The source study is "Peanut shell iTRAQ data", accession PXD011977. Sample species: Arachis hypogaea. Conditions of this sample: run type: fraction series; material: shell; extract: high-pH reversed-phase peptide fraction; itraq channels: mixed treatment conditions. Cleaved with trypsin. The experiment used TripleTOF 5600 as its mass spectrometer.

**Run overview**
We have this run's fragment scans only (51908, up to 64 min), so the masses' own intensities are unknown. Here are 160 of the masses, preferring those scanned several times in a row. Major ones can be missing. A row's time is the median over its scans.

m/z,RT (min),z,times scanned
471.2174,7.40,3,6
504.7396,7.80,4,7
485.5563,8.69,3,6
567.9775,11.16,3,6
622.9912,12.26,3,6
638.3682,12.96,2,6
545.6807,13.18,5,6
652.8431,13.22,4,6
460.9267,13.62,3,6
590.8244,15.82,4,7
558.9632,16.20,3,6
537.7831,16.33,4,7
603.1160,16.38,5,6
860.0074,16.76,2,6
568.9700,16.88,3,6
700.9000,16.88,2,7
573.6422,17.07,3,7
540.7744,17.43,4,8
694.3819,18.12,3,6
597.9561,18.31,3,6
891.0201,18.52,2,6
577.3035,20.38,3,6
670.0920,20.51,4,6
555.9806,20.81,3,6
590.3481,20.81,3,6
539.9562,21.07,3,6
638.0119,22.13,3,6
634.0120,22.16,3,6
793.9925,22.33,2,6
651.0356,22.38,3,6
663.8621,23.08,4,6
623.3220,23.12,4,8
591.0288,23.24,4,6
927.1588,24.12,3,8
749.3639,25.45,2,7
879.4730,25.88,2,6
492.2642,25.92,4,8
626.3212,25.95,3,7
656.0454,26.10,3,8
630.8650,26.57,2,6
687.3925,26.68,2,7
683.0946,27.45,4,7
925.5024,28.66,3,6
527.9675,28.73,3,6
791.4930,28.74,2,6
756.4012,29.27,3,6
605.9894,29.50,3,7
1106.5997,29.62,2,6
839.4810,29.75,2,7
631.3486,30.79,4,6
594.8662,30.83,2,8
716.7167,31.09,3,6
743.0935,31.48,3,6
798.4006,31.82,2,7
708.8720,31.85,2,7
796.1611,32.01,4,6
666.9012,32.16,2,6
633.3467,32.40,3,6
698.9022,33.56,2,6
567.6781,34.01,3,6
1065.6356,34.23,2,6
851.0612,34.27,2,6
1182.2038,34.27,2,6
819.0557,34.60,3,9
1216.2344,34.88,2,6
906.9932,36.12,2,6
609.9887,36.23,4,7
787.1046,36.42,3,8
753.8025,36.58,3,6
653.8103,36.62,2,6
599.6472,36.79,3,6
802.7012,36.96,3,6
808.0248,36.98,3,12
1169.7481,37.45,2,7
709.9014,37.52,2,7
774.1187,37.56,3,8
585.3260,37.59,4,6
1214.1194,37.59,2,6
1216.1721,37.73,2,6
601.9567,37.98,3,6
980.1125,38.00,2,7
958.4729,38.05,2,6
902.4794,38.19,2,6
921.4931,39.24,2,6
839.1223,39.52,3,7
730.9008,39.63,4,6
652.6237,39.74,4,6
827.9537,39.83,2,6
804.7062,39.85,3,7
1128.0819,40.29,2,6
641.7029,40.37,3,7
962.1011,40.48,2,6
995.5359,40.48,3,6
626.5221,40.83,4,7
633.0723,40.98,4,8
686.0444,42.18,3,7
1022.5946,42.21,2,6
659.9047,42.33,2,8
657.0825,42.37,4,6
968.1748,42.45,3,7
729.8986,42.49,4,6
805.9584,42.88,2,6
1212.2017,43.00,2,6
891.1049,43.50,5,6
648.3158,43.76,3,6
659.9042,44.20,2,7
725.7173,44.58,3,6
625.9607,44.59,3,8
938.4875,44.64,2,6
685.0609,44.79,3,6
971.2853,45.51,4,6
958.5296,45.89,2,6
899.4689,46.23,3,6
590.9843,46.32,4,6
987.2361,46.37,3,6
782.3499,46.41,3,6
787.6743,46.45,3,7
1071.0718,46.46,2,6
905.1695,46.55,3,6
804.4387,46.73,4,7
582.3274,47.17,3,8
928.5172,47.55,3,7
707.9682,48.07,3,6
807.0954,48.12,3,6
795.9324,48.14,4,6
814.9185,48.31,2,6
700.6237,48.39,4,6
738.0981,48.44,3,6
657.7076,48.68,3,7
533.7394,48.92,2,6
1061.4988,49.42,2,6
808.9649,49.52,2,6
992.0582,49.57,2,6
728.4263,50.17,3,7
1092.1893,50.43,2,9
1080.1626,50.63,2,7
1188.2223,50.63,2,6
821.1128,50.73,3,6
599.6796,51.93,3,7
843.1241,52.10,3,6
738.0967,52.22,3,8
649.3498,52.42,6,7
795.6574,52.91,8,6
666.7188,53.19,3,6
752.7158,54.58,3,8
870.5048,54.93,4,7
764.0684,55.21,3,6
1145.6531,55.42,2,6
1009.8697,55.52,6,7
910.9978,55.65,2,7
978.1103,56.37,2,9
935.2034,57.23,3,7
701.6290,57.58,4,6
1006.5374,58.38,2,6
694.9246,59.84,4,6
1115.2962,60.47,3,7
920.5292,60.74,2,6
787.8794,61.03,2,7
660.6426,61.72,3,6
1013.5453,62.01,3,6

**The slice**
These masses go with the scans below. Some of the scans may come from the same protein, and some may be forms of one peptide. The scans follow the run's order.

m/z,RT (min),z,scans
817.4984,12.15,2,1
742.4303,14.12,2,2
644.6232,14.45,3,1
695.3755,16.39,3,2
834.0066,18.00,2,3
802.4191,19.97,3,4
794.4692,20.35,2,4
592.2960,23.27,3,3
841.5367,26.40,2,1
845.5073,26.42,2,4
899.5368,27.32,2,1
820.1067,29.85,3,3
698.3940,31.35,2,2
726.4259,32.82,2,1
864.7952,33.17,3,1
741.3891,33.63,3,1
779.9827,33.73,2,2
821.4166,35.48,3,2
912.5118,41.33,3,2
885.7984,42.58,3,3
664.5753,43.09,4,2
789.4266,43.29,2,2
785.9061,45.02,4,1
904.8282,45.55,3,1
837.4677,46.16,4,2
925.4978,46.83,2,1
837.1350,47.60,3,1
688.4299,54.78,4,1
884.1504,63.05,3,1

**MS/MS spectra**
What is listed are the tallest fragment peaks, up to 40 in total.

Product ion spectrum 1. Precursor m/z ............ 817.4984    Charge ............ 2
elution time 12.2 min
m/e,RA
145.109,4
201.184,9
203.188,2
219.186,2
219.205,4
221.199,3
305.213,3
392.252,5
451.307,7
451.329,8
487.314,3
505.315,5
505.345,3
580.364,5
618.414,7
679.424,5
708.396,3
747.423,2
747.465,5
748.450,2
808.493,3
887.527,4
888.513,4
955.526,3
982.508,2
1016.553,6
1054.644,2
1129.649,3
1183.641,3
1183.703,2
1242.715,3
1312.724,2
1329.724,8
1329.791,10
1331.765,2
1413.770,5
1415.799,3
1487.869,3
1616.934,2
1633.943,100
Peptide candidates:
1. [iTRAQ8plex]-SLIEAHVEK[iTRAQ8plex]: 0.99
Assigned peaks: 580.364 (y2) | 679.424 (y3) | 887.527 (y5) | 1016.553 (y6) | 1129.649 (y7) | 1242.715 (y8) | 392.252 (b1) | 618.414 (b3) | 747.465 (b4) | 1183.641 (b8) | 487.314 (b2-H2O) | 808.493 (prec-H2O²⁺) | 305.213 (whole tag)

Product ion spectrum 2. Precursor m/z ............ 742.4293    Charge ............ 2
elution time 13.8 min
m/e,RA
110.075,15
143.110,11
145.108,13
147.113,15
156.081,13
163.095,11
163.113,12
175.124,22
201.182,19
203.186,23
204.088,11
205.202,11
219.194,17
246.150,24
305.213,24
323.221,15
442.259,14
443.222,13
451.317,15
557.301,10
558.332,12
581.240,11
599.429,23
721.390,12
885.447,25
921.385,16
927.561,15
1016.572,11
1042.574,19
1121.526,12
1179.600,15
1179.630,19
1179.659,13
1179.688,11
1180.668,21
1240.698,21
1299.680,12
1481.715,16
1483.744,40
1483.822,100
Peptide candidates:
1. [iTRAQ8plex]-HN[Deamidated]NVDIVVIR: 0.45
Assigned peaks: 599.429 (y5) | 927.561 (y8) | 1042.574 (y9) | 557.301 (b2) | 885.447 (b5) | 443.222 (b5²⁺) | 1179.630 (b8-NH3) | 305.213 (whole tag)

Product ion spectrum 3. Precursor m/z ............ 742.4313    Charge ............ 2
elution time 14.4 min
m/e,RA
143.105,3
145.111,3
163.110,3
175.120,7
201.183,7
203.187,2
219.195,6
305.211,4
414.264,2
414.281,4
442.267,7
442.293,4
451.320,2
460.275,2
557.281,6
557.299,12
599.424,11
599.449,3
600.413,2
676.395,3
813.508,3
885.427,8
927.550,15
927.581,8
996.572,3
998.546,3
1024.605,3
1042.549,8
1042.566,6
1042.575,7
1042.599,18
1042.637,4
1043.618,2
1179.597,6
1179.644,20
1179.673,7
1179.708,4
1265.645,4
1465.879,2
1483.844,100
Peptide candidates:
1. [iTRAQ8plex]-HN[Deamidated]NVDIVVIR: 0.99
Assigned peaks: 175.120 (y1) | 599.424 (y5) | 813.508 (y7) | 927.550 (y8) | 1042.599 (y9) | 442.267 (b1) | 557.299 (b2) | 885.427 (b5) | 1179.644 (b8-NH3) | 414.281 (a1) | 1483.844 (prec) | 305.211 (whole tag)

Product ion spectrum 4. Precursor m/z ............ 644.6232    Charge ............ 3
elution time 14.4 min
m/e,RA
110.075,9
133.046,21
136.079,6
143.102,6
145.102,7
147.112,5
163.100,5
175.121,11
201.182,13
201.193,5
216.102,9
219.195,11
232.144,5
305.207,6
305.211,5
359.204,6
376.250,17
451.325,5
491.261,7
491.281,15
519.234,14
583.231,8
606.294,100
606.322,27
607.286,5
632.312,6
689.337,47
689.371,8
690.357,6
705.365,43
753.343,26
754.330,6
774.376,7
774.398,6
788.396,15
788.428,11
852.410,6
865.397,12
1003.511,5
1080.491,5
Peptide candidates:
1. [iTRAQ8plex]-ADDVC[Carbamidomethyl]SQVGLC[Carbamidomethyl]TM[Oxidation]R: 0.99
Assigned peaks: 175.121 (y1) | 583.231 (y4) | 753.343 (y6) | 852.410 (y7) | 376.250 (b1) | 491.281 (b2) | 606.294 (b3) | 705.365 (b4) | 865.397 (b5) | 1080.491 (b7) | 359.204 (y3-CH4SO) | 519.234 (y4-CH4SO) | 689.337 (y6-CH4SO) | 305.211 (whole tag)

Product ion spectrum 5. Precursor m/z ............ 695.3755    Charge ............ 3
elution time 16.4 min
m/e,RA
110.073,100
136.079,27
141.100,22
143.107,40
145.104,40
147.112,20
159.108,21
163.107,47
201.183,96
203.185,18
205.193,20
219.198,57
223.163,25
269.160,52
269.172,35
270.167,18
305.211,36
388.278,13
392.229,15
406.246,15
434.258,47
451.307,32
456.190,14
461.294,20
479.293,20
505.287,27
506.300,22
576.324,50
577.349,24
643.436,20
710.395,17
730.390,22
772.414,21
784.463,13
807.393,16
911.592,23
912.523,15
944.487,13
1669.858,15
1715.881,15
Peptide candidates:
1. [iTRAQ8plex]-EAAM[Oxidation]ATYDK[iTRAQ8plex]PIHI: 0.99
Assigned peaks: 269.160 (y2) | 479.293 (y4) | 911.592 (y5) | 434.258 (b1) | 505.287 (b2) | 576.324 (b3) | 643.436 (internal K[iTRAQ8plex]PI) | 110.073 (Imm-H) | 305.211 (whole tag)

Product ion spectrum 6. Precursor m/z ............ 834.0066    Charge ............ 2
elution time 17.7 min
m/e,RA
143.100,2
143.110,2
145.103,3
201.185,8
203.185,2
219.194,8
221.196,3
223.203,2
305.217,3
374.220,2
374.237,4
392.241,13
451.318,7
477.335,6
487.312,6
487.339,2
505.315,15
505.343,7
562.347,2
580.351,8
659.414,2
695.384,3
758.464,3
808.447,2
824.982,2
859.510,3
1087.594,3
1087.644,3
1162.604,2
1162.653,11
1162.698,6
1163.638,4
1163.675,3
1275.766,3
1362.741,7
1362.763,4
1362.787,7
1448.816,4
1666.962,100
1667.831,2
Peptide candidates:
1. [iTRAQ8plex]-SLPGVTIDEK[iTRAQ8plex]: 0.99
Assigned peaks: 451.318 (y1) | 580.351 (y2) | 695.384 (y3) | 1162.653 (y8) | 1275.766 (y9) | 392.241 (b1) | 659.414 (b4) | 758.464 (b5) | 859.510 (b6) | 1087.644 (b8) | 562.347 (y2-H2O) | 487.312 (b2-H2O) | 477.335 (a2) | 824.982 (prec-H2O²⁺) | 1666.962 (prec)

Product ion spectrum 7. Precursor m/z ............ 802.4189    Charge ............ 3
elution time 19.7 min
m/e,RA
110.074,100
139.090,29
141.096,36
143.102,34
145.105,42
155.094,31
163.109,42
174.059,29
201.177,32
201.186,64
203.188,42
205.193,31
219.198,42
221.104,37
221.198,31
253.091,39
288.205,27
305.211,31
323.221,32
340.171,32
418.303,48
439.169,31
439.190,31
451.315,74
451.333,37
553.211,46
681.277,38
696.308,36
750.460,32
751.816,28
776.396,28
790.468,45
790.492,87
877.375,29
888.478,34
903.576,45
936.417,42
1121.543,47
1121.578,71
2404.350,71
Peptide candidates:
1. [Acetyl]-MQHNQNVDIDHQLPEIK[iTRAQ8plex]: 0.90
Assigned peaks: 451.315 (y1) | 790.492 (y4) | 903.576 (y5) | 174.059 (b1) | 439.169 (b3) | 553.211 (b4) | 681.277 (b5) | 751.816 (b12²⁺) | 877.375 (b7-NH3) | 439.190 (b7-NH3²⁺) | 110.074 (Imm-H) | 305.211 (whole tag)

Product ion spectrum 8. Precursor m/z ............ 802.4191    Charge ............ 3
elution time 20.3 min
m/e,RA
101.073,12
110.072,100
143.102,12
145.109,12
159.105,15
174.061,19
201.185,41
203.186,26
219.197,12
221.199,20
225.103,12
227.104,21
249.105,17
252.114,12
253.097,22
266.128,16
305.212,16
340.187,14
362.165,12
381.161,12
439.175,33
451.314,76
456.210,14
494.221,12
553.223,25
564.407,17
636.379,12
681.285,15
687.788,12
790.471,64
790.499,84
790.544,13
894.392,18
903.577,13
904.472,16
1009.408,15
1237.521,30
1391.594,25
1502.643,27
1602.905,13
The same precursor as scan 7. The peaks in common include scan 7's b1, b3, b4, b5, y1, y4 and y5.
Peptide candidates:
1. [Acetyl]-MQHNQNVDIDHQLPEIK[iTRAQ8plex]: 0.99
Assigned peaks: 451.314 (y1) | 564.407 (y2) | 790.499 (y4) | 903.577 (y5) | 174.061 (b1) | 439.175 (b3) | 553.223 (b4) | 681.285 (b5) | 894.392 (b7) | 1009.408 (b8) | 1237.521 (b10) | 687.788 (b11²⁺) | 1502.643 (b12) | 227.104 (internal PE) | 340.187 (internal LPE) | 110.072 (Imm-H) | 305.212 (whole tag)

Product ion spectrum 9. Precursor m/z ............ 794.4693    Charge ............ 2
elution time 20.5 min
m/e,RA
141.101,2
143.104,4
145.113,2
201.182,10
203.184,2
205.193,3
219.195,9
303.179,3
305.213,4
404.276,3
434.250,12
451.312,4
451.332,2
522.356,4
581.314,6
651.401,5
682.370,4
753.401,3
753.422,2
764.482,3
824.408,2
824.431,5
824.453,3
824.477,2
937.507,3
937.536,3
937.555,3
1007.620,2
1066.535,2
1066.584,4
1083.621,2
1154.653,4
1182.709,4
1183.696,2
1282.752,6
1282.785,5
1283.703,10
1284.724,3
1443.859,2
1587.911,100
Peptide candidates:
1. [iTRAQ8plex]-EFTAAIEAK[iTRAQ8plex]: 0.99
Assigned peaks: 451.312 (y1) | 522.356 (y2) | 651.401 (y3) | 764.482 (y4) | 1007.620 (y7) | 1154.653 (y8) | 434.250 (b1) | 581.314 (b2) | 682.370 (b3) | 753.401 (b4) | 824.453 (b5) | 937.536 (b6) | 1066.584 (b7) | 1587.911 (prec) | 305.213 (whole tag)

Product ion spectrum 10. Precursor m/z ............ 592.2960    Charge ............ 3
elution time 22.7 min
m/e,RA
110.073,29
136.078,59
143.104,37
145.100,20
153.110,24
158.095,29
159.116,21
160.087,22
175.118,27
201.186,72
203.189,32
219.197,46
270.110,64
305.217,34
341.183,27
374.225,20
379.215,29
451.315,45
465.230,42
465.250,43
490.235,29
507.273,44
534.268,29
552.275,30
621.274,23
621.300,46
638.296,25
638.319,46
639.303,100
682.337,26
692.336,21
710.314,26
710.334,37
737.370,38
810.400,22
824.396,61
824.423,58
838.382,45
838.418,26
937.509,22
Peptide candidates:
1. [iTRAQ8plex]-C[Carbamidomethyl]SSAQLSVMQGFR: 0.99
Assigned peaks: 175.118 (y1) | 379.215 (y3) | 507.273 (y4) | 638.319 (y5) | 737.370 (y6) | 824.396 (y7) | 937.509 (y8) | 465.250 (b1) | 552.275 (b2) | 639.303 (b3) | 710.334 (b4) | 838.418 (b5) | 158.095 (y1-NH3) | 490.235 (y4-NH3) | 621.274 (y5-NH3) | 534.268 (b2-H2O) | 621.300 (b3-H2O) | 692.336 (b4-H2O)

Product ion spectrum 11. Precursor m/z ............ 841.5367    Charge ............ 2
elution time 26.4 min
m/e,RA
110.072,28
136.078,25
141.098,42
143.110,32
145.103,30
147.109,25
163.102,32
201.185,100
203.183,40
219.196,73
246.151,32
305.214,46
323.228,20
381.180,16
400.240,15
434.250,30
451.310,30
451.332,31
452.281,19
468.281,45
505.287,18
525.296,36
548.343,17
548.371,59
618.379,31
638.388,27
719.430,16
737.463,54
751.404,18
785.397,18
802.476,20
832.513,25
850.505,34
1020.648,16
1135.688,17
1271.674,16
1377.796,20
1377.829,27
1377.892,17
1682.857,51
Peptide candidates:
1. [iTRAQ8plex]-YGIVILGNPK[iTRAQ8plex]: 0.99
Assigned peaks: 451.310 (y1) | 548.371 (y2) | 719.430 (y4) | 832.513 (y5) | 468.281 (b1) | 525.296 (b2) | 638.388 (b3) | 737.463 (b4) | 1020.648 (b7) | 136.078 (Imm-Y) | 305.214 (whole tag)

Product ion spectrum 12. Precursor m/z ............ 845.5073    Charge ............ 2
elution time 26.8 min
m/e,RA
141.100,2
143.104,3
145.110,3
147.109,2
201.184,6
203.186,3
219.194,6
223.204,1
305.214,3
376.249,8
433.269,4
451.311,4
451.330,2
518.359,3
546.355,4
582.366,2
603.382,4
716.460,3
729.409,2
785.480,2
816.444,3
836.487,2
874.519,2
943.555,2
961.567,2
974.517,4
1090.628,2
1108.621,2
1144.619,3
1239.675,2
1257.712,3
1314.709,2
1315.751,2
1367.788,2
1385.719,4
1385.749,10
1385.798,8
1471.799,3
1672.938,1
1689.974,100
Peptide candidates:
1. [iTRAQ8plex]-AGIGLSASFMK[iTRAQ8plex]: 0.99
Assigned peaks: 451.311 (y1) | 582.366 (y2) | 816.444 (y4) | 974.517 (y6) | 1144.619 (y8) | 1257.712 (y9) | 376.249 (b1) | 433.269 (b2) | 546.355 (b3) | 603.382 (b4) | 716.460 (b5) | 874.519 (b7) | 961.567 (b8) | 1108.621 (b9) | 1239.675 (b10) | 785.480 (b6-H2O) | 943.555 (b8-H2O) | 1090.628 (b9-H2O) | 518.359 (a3) | 836.487 (prec-H2O²⁺) | 1689.974 (prec) | 305.214 (whole tag)

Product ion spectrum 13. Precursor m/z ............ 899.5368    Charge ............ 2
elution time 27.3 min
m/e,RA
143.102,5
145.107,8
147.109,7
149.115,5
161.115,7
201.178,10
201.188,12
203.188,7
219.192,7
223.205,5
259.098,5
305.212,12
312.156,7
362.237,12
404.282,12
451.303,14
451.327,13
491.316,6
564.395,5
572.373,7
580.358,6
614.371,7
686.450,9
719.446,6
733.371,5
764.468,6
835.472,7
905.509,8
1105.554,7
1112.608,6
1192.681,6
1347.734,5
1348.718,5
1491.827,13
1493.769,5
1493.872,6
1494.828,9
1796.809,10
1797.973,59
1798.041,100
Peptide candidates:
1. [iTRAQ8plex]-VSVEWEAIEK[iTRAQ8plex]: 0.90
Assigned peaks: 580.358 (y2) | 764.468 (y4) | 404.282 (b1) | 491.316 (b2) | 905.509 (b5) | 1347.734 (b9) | 572.373 (b3-H2O) | 305.212 (whole tag)

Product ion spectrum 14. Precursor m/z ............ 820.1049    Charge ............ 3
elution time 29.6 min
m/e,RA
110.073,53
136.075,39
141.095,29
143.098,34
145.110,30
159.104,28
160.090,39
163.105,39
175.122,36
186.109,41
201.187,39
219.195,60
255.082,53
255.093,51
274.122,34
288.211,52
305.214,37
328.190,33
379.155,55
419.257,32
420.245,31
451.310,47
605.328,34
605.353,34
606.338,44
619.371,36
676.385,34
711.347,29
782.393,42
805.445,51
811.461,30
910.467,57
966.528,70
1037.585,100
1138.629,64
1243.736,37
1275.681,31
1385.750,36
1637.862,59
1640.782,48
Peptide candidates:
1. [iTRAQ8plex]-NTVGQYESHTAFTLPGLYR: 0.90
Assigned peaks: 175.122 (y1) | 966.528 (y8) | 1037.585 (y9) | 1138.629 (y10) | 1275.681 (y11) | 419.257 (b1) | 619.371 (b3) | 676.385 (b4) | 711.347 (b10²⁺) | 110.073 (Imm-H) | 136.075 (Imm-Y) | 305.214 (whole tag)

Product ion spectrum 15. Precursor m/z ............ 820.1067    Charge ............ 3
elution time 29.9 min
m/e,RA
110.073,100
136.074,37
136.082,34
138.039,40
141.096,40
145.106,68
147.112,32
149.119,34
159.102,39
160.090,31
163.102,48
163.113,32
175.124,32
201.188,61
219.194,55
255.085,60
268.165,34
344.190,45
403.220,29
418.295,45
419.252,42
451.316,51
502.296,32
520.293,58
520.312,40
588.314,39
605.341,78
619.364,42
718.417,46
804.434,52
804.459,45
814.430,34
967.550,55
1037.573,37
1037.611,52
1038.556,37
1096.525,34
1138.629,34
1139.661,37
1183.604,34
The same precursor as scan 14 and at about the same time. Shared peaks include scan 14's b1, b3, y9 and y10.
Peptide candidates:
1. [iTRAQ8plex]-NTVGQYESHTAFTLPGLYR: 0.99
Assigned peaks: 605.341 (y5) | 718.417 (y6) | 1037.573 (y9) | 1138.629 (y10) | 419.252 (b1) | 520.312 (b2) | 619.364 (b3) | 804.459 (b5) | 1183.604 (b8) | 588.314 (y5-NH3) | 502.296 (b2-H2O) | 814.430 (prec-NH3³⁺) | 268.165 (internal LPG) | 110.073 (Imm-H) | 136.074 (Imm-Y)

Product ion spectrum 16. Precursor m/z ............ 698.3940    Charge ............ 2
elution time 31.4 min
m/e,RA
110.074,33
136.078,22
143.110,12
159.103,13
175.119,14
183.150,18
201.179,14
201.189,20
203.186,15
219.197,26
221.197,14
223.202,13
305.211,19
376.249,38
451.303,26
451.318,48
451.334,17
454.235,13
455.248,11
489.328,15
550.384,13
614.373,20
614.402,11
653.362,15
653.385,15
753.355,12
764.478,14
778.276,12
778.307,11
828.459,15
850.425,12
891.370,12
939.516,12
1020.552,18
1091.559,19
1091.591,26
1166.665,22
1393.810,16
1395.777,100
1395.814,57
Peptide candidates:
1. [iTRAQ8plex]-AGLAQSLFER: 0.65
Assigned peaks: 175.119 (y1) | 850.425 (y7) | 1020.552 (y9) | 376.249 (b1) | 305.211 (whole tag)

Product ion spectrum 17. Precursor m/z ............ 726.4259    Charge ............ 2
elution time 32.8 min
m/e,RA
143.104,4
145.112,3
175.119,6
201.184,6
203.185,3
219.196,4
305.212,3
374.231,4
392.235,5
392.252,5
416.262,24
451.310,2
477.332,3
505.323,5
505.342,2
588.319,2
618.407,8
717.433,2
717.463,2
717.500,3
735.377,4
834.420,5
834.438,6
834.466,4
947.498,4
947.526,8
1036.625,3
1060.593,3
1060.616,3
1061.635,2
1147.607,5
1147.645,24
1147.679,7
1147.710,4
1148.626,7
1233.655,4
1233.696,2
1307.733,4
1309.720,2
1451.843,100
Peptide candidates:
1. [iTRAQ8plex]-SLIVFGDGLAR: 0.99
Assigned peaks: 175.119 (y1) | 416.262 (y4) | 588.319 (y6) | 735.377 (y7) | 834.438 (y8) | 947.526 (y9) | 1060.616 (y10) | 392.252 (b1) | 505.323 (b2) | 618.407 (b3) | 477.332 (a2) | 717.433 (prec-H2O²⁺) | 1451.843 (prec) | 305.212 (whole tag)

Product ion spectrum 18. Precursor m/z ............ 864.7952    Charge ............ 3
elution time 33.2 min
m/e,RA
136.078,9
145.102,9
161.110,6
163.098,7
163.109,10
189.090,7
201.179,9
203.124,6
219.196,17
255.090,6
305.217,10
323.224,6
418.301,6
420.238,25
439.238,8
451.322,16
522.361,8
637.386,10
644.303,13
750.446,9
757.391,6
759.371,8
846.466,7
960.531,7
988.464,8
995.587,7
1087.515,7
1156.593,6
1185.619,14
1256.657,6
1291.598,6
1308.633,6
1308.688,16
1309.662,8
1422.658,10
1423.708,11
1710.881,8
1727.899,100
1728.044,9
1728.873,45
Peptide candidates:
1. IATSRDDIDVVAINDPFIDAK[iTRAQ8plex]: 0.90
Assigned peaks: 451.322 (y1) | 522.361 (y2) | 637.386 (y3) | 759.371 (b7) | 1185.619 (b11) | 1256.657 (b12) | 305.217 (whole tag)

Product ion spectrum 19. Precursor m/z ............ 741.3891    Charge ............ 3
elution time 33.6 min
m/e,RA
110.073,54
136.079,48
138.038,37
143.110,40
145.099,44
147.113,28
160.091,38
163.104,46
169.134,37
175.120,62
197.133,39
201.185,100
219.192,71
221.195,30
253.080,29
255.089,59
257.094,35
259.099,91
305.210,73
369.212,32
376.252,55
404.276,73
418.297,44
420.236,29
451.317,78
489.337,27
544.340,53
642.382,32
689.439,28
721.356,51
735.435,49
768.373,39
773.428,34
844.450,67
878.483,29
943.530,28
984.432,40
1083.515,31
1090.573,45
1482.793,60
Peptide candidates:
1. [iTRAQ8plex]-VHTMAVPVVTDLGEMYR: 0.99
Assigned peaks: 175.120 (y1) | 768.373 (y6) | 984.432 (y8) | 1083.515 (y9) | 404.276 (b1) | 642.382 (b3) | 773.428 (b4) | 844.450 (b5) | 943.530 (b6) | 110.073 (Imm-H) | 305.210 (whole tag)

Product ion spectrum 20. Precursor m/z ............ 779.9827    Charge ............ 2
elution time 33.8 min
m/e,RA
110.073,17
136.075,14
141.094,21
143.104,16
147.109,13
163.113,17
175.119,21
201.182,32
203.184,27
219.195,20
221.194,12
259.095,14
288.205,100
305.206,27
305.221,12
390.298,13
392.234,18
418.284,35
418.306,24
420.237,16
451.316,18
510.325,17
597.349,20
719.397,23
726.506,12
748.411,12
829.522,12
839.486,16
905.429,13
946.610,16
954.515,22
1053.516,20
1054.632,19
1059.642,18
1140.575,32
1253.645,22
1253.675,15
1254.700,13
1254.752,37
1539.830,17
Peptide candidates:
1. [iTRAQ8plex]-SLGATLVIPDIR: 0.90
Assigned peaks: 175.119 (y1) | 288.205 (y2) | 1054.632 (y10) | 829.522 (b6-H2O)

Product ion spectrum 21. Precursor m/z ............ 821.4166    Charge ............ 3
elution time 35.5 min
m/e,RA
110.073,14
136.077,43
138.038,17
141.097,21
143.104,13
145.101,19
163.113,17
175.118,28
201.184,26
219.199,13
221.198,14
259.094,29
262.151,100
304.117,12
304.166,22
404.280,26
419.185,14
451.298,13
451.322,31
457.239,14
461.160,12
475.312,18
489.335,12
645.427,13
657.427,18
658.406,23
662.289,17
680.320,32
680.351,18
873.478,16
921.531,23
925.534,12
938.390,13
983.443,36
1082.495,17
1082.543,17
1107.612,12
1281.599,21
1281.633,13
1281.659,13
Peptide candidates:
1. [iTRAQ8plex]-GILGYTDEDVVSNDFVGDSR: 0.60
Assigned peaks: 175.118 (y1) | 262.151 (y2) | 475.312 (b2) | 645.427 (b4) | 304.166 (internal FVG) | 136.077 (Imm-Y)

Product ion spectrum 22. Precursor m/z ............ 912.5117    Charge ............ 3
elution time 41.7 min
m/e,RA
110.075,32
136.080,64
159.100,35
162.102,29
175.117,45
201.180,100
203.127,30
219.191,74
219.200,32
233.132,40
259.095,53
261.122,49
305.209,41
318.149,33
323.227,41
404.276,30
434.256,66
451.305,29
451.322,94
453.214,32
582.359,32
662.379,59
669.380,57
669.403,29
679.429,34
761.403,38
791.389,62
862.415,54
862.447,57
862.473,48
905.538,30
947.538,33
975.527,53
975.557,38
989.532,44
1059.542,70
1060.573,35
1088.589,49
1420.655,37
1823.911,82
Peptide candidates:
1. [iTRAQ8plex]-EIDEALLNSEIDIAVHSMK[iTRAQ8plex]: 0.90
Assigned peaks: 451.322 (y1) | 582.359 (y2) | 669.380 (y3) | 434.256 (b1) | 662.379 (b3) | 862.447 (b5) | 975.527 (b6) | 947.538 (a6)

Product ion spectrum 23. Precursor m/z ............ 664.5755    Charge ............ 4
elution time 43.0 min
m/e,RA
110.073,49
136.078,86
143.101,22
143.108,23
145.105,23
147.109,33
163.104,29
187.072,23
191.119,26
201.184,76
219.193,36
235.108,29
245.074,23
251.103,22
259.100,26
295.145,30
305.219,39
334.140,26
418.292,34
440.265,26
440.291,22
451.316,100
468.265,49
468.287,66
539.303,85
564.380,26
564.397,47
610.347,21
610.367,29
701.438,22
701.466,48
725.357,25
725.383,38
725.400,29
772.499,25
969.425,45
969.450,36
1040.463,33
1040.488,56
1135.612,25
Peptide candidates:
1. [iTRAQ8plex]-YAADEDAFFADYAEAHLK[iTRAQ8plex]: 0.99
Assigned peaks: 451.316 (y1) | 564.397 (y2) | 701.466 (y3) | 772.499 (y4) | 539.303 (b2) | 610.347 (b3) | 725.383 (b4) | 969.450 (b6) | 1040.488 (b7) | 334.140 (internal DAF) | 110.073 (Imm-H) | 136.078 (Imm-Y)

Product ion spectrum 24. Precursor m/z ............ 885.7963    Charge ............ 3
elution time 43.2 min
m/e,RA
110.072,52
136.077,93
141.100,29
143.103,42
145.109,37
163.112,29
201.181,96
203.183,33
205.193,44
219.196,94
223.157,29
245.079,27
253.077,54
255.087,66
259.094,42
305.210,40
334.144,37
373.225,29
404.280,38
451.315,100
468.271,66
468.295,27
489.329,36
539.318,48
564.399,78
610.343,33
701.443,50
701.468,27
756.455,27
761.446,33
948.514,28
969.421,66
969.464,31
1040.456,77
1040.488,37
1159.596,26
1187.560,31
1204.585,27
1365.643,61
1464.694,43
Same neutral mass as scan 23, in a different charge state and at about the same time. The peaks in common include scan 23's b3, b6, b7, y1, y2 and y3.
Peptide candidates:
1. [iTRAQ8plex]-YAADEDAFFADYAEAHLK[iTRAQ8plex]: 0.99
Assigned peaks: 451.315 (y1) | 564.399 (y2) | 701.468 (y3) | 468.271 (b1) | 539.318 (b2) | 610.343 (b3) | 969.464 (b6) | 1040.488 (b7) | 1187.560 (b8) | 334.144 (internal DAF) | 110.072 (Imm-H) | 136.077 (Imm-Y)

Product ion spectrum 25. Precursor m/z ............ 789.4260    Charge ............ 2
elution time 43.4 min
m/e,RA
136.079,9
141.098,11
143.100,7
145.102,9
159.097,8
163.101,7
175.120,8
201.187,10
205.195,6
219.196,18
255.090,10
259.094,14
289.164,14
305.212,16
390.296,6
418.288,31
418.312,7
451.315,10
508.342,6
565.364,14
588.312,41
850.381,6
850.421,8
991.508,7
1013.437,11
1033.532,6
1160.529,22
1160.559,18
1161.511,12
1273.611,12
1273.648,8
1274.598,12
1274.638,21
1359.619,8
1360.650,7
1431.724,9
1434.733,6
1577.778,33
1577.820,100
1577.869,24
Peptide candidates:
1. [iTRAQ8plex]-IFYFDIGENR: 0.99
Assigned peaks: 175.120 (y1) | 289.164 (y2) | 588.312 (y5) | 850.421 (y7) | 1160.529 (y9) | 565.364 (b2) | 390.296 (a1) | 136.079 (Imm-Y) | 305.212 (whole tag)

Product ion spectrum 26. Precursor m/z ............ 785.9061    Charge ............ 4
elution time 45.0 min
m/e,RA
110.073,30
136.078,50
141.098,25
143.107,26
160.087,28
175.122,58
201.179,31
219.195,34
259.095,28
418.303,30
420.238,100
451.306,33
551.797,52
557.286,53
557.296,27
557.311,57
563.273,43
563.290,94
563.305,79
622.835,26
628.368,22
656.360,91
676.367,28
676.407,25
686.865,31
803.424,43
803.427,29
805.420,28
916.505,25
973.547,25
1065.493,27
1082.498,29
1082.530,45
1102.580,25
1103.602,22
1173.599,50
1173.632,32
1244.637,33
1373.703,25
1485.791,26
Peptide candidates:
1. [iTRAQ8plex]-DHVFLGEAAQIMTQNVNYEIPYQR: 0.99
Assigned peaks: 175.122 (y1) | 563.290 (y4) | 676.367 (y5) | 805.420 (y6) | 1082.530 (y8) | 420.238 (b1) | 557.296 (b2) | 656.360 (b3) | 803.427 (b4) | 916.505 (b5) | 973.547 (b6) | 1102.580 (b7) | 551.797 (b7²⁺) | 1173.632 (b8) | 1244.637 (b9) | 622.835 (b9²⁺) | 686.865 (b10²⁺) | 1485.791 (b11) | 1065.493 (y8-NH3) | 628.368 (a3) | 110.073 (Imm-H) | 136.078 (Imm-Y)

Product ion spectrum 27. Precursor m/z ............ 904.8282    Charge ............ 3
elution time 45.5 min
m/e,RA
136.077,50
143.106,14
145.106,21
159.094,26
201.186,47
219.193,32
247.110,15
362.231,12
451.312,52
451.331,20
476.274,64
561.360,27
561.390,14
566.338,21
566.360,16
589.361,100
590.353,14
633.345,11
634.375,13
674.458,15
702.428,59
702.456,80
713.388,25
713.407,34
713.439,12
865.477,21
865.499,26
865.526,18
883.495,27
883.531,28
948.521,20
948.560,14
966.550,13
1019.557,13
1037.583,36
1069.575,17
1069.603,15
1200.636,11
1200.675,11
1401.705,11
Peptide candidates:
1. [iTRAQ8plex]-GNLLYTAYGSNGQWGLFDK[iTRAQ8plex]: 0.99
Assigned peaks: 451.312 (y1) | 566.338 (y2) | 713.407 (y3) | 883.531 (y5) | 1069.603 (y6) | 362.231 (b1) | 476.274 (b2) | 589.361 (b3) | 702.456 (b4) | 865.499 (b5) | 966.550 (b6) | 1037.583 (b7) | 1200.675 (b8) | 948.560 (b6-H2O) | 1019.557 (b7-H2O) | 561.360 (a3) | 136.077 (Imm-Y) | 159.094 (Imm-W)

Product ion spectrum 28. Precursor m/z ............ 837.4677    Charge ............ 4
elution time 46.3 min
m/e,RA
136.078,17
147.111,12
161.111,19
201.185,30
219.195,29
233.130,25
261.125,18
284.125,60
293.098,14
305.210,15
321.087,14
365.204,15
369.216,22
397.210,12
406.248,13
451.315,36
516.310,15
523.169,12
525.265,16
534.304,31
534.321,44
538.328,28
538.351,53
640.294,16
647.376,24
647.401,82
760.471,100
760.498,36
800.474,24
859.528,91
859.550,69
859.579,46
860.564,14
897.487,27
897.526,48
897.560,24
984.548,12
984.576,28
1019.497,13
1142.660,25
Peptide candidates:
1. [iTRAQ8plex]-TQILVPADIQDSSASASNFLSPYVSK[iTRAQ8plex]: 0.90
Assigned peaks: 451.315 (y1) | 538.351 (y2) | 800.474 (y4) | 897.526 (y5) | 984.576 (y6) | 534.321 (b2) | 647.401 (b3) | 760.498 (b4) | 859.550 (b5) | 1142.660 (b8) | 516.310 (b2-H2O) | 284.125 (internal PAD) | 397.210 (internal PADI) | 525.265 (internal PADIQ) | 640.294 (internal PADIQD) | 136.078 (Imm-Y) | 305.210 (whole tag)

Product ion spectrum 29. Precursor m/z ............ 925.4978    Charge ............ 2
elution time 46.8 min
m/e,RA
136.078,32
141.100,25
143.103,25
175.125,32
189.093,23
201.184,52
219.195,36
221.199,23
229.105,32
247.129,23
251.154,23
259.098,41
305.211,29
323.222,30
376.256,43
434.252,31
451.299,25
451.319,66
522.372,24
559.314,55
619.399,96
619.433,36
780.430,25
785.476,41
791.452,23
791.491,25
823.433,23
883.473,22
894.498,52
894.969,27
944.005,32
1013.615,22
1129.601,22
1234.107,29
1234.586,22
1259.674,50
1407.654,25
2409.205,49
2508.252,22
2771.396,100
Peptide candidates: unassigned

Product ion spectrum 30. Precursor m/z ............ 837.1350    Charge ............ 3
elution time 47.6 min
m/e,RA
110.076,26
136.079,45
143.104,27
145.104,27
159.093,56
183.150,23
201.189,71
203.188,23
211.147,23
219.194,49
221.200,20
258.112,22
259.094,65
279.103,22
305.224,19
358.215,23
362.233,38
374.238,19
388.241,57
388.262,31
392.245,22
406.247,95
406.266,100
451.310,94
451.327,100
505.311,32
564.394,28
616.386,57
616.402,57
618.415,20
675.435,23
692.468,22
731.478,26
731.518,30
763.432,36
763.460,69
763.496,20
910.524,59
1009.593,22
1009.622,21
Peptide candidates:
1. [iTRAQ8plex]-TPIFFVNAAYDSWQIK[iTRAQ8plex] selected as M+1: 0.70
2. [iTRAQ8plex]-TPIFFVN[Deamidated]AAYDSWQIK[iTRAQ8plex]: 0.15
Assigned peaks, assuming the first: 451.310 (y1) | 564.394 (y2) | 692.468 (y3) | 406.266 (b1) | 616.402 (b3) | 763.460 (b4) | 910.524 (b5) | 1009.593 (b6) | 675.435 (y3-NH3) | 159.093 (Imm-W)

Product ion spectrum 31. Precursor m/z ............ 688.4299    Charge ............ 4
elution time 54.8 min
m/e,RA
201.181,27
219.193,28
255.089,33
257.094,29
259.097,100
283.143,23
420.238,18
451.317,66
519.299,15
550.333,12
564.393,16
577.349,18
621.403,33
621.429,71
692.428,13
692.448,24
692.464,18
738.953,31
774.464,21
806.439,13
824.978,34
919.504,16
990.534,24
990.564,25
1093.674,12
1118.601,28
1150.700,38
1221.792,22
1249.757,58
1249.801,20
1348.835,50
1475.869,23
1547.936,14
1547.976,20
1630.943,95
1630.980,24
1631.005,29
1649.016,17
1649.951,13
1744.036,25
Peptide candidates:
1. [iTRAQ8plex]-K[iTRAQ8plex]LNEGVVQATLLALAGLK[iTRAQ8plex]: 0.99
Assigned peaks: 451.317 (y1) | 564.393 (y2) | 621.429 (y3) | 692.464 (y4) | 1093.674 (b4) | 1150.700 (b5) | 1249.757 (b6) | 1348.835 (b7) | 738.953 (b8²⁺) | 1547.936 (b9) | 774.464 (b9²⁺) | 1649.016 (b10) | 1630.980 (b10-H2O) | 1744.036 (b11-H2O)

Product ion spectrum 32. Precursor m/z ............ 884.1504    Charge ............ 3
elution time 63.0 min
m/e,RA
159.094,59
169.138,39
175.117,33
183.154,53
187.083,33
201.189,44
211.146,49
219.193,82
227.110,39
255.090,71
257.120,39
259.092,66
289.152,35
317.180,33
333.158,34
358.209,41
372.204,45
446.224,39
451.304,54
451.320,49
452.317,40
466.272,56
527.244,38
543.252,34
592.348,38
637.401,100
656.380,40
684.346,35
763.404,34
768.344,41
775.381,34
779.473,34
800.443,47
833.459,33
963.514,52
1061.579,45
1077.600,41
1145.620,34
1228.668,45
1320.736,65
Peptide candidates:
1. [iTRAQ8plex]-TGEGIAEVC[Carbamidomethyl]LSGFIAFDIPPPR: 0.60
2. [iTRAQ8plex]-VNDGGERYQVTRIVEEVLNR: 0.10
Assigned peaks, assuming the first: 175.117 (y1) | 466.272 (y4) | 833.459 (b6) | 1061.579 (b8)

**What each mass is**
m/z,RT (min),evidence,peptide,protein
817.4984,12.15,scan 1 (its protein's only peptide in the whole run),[iTRAQ8plex]-SLIEAHVEK[iTRAQ8plex],glutamate synthase (ferredoxin) (A0A444YHX7) (rests on one peptide)
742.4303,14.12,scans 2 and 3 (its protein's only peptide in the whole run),[iTRAQ8plex]-HN[Deamidated]NVDIVVIR,Isopropylmalate dehydrogenase-like domain-containing protein (A0A444WUX6) (rests on one peptide)
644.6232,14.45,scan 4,[iTRAQ8plex]-ADDVC[Carbamidomethyl]SQVGLC[Carbamidomethyl]TM[Oxidation]R,Aspartic proteinase (A0A444XJA2)
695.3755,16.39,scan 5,[iTRAQ8plex]-EAAM[Oxidation]ATYDK[iTRAQ8plex]PIHI,Dihydrolipoyl dehydrogenase (A0A445AW73)
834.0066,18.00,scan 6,[iTRAQ8plex]-SLPGVTIDEK[iTRAQ8plex],Dihydrolipoyl dehydrogenase (A0A445AW73)
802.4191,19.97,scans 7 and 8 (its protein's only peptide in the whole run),[Acetyl]-MQHNQNVDIDHQLPEIK[iTRAQ8plex],Uncharacterized protein (A0A445BYD2) (rests on one peptide)
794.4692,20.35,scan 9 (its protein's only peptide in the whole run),[iTRAQ8plex]-EFTAAIEAK[iTRAQ8plex],Prohibitin (A0A445A755) (rests on one peptide)
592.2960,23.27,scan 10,[iTRAQ8plex]-C[Carbamidomethyl]SSAQLSVMQGFR,Pectin acetylesterase (A0A445ETU5)
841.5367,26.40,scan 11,[iTRAQ8plex]-YGIVILGNPK[iTRAQ8plex],Uncharacterized protein (A0A444WU83)
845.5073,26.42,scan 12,[iTRAQ8plex]-AGIGLSASFMK[iTRAQ8plex],Glyceraldehyde-3-phosphate dehydrogenase (A0A444Y0K0)
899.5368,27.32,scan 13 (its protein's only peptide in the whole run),[iTRAQ8plex]-VSVEWEAIEK[iTRAQ8plex],Glycosyltransferase (A0A445CU36) (rests on one peptide)
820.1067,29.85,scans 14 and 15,[iTRAQ8plex]-NTVGQYESHTAFTLPGLYR,Sucrose synthase (A0A444YIE4)
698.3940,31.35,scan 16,[iTRAQ8plex]-AGLAQSLFER (uncertain),"Uncharacterized protein (A0A444WU83), if the peptide is right"
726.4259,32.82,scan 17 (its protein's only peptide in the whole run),[iTRAQ8plex]-SLIVFGDGLAR,Uncharacterized protein (A0A445CX98) (rests on one peptide)
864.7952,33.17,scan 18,IATSRDDIDVVAINDPFIDAK[iTRAQ8plex],Glyceraldehyde-3-phosphate dehydrogenase (A0A444Y0K0)
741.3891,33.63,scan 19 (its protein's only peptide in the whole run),[iTRAQ8plex]-VHTMAVPVVTDLGEMYR,Protein transport protein Sec24-like (A0A444YJC7) (rests on one peptide)
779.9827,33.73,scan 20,[iTRAQ8plex]-SLGATLVIPDIR,O-fucosyltransferase family protein (A0A444XBP1)
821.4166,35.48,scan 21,[iTRAQ8plex]-GILGYTDEDVVSNDFVGDSR (uncertain),"Glyceraldehyde-3-phosphate dehydrogenase (A0A444Y0K0), if the peptide is right"
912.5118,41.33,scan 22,[iTRAQ8plex]-EIDEALLNSEIDIAVHSMK[iTRAQ8plex],"Porphobilinogen deaminase, chloroplastic (A0A445D6W1)"
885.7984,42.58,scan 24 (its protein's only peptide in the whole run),[iTRAQ8plex]-YAADEDAFFADYAEAHLK[iTRAQ8plex],L-ascorbate peroxidase (A0A445E4E5) (rests on one peptide)
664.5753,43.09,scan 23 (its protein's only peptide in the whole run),[iTRAQ8plex]-YAADEDAFFADYAEAHLK[iTRAQ8plex],L-ascorbate peroxidase (A0A445E4E5) (rests on one peptide)
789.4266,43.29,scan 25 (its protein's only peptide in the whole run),[iTRAQ8plex]-IFYFDIGENR,Transcription factor Pur-alpha 1 (A0A444ZHK3) (rests on one peptide)
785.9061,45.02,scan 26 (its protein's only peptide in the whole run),[iTRAQ8plex]-DHVFLGEAAQIMTQNVNYEIPYQR,CDK5RAP3-like protein (A0A445AIK6) (rests on one peptide)
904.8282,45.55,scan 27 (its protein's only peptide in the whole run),[iTRAQ8plex]-GNLLYTAYGSNGQWGLFDK[iTRAQ8plex],"Thylakoid lumenal 29 kDa protein, chloroplastic (A0A444Y967) (rests on one peptide)"
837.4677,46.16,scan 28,[iTRAQ8plex]-TQILVPADIQDSSASASNFLSPYVSK[iTRAQ8plex],O-fucosyltransferase family protein (A0A444XBP1)
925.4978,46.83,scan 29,unassigned,-
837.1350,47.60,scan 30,[iTRAQ8plex]-TPIFFVNAAYDSWQIK[iTRAQ8plex] selected as M+1 (uncertain),Pectin acetylesterase (A0A445ETU5)
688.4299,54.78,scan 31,[iTRAQ8plex]-K[iTRAQ8plex]LNEGVVQATLLALAGLK[iTRAQ8plex],"Porphobilinogen deaminase, chloroplastic (A0A445D6W1)"
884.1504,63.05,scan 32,[iTRAQ8plex]-TGEGIAEVC[Carbamidomethyl]LSGFIAFDIPPPR (uncertain),"Aspartic proteinase (A0A444XJA2), if the peptide is right"

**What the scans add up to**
- Scans 5 and 6: 2 peptides of Dihydrolipoyl dehydrogenase (Ahy_B01g055422, A0A445AW73). These scans cover residues 192-201 and 497-509 of its 509 residues.
- Scans 10 and 30: 2 peptides of Pectin acetylesterase (Ahy_A01g003776, A0A445ETU5). These scans cover residues 328-343 and 367-379 of its 466 residues.
- Scans 12 and 18: 2 peptides of Glyceraldehyde-3-phosphate dehydrogenase (Ahy_B08g090770, A0A444Y0K0). These scans cover residues 27-47 and 306-316 of its 345 residues. Scan 21 may belong here too.
- Scans 20 and 28: 2 peptides of O-fucosyltransferase family protein (Ahy_B09g094593, A0A444XBP1). These scans cover residues 113-124 and 381-406 of its 442 residues.
- Scans 22 and 31: 2 peptides of Porphobilinogen deaminase, chloroplastic (Ahy_A05g024754, A0A445D6W1). These scans cover residues 137-155 and 231-248 of its 424 residues.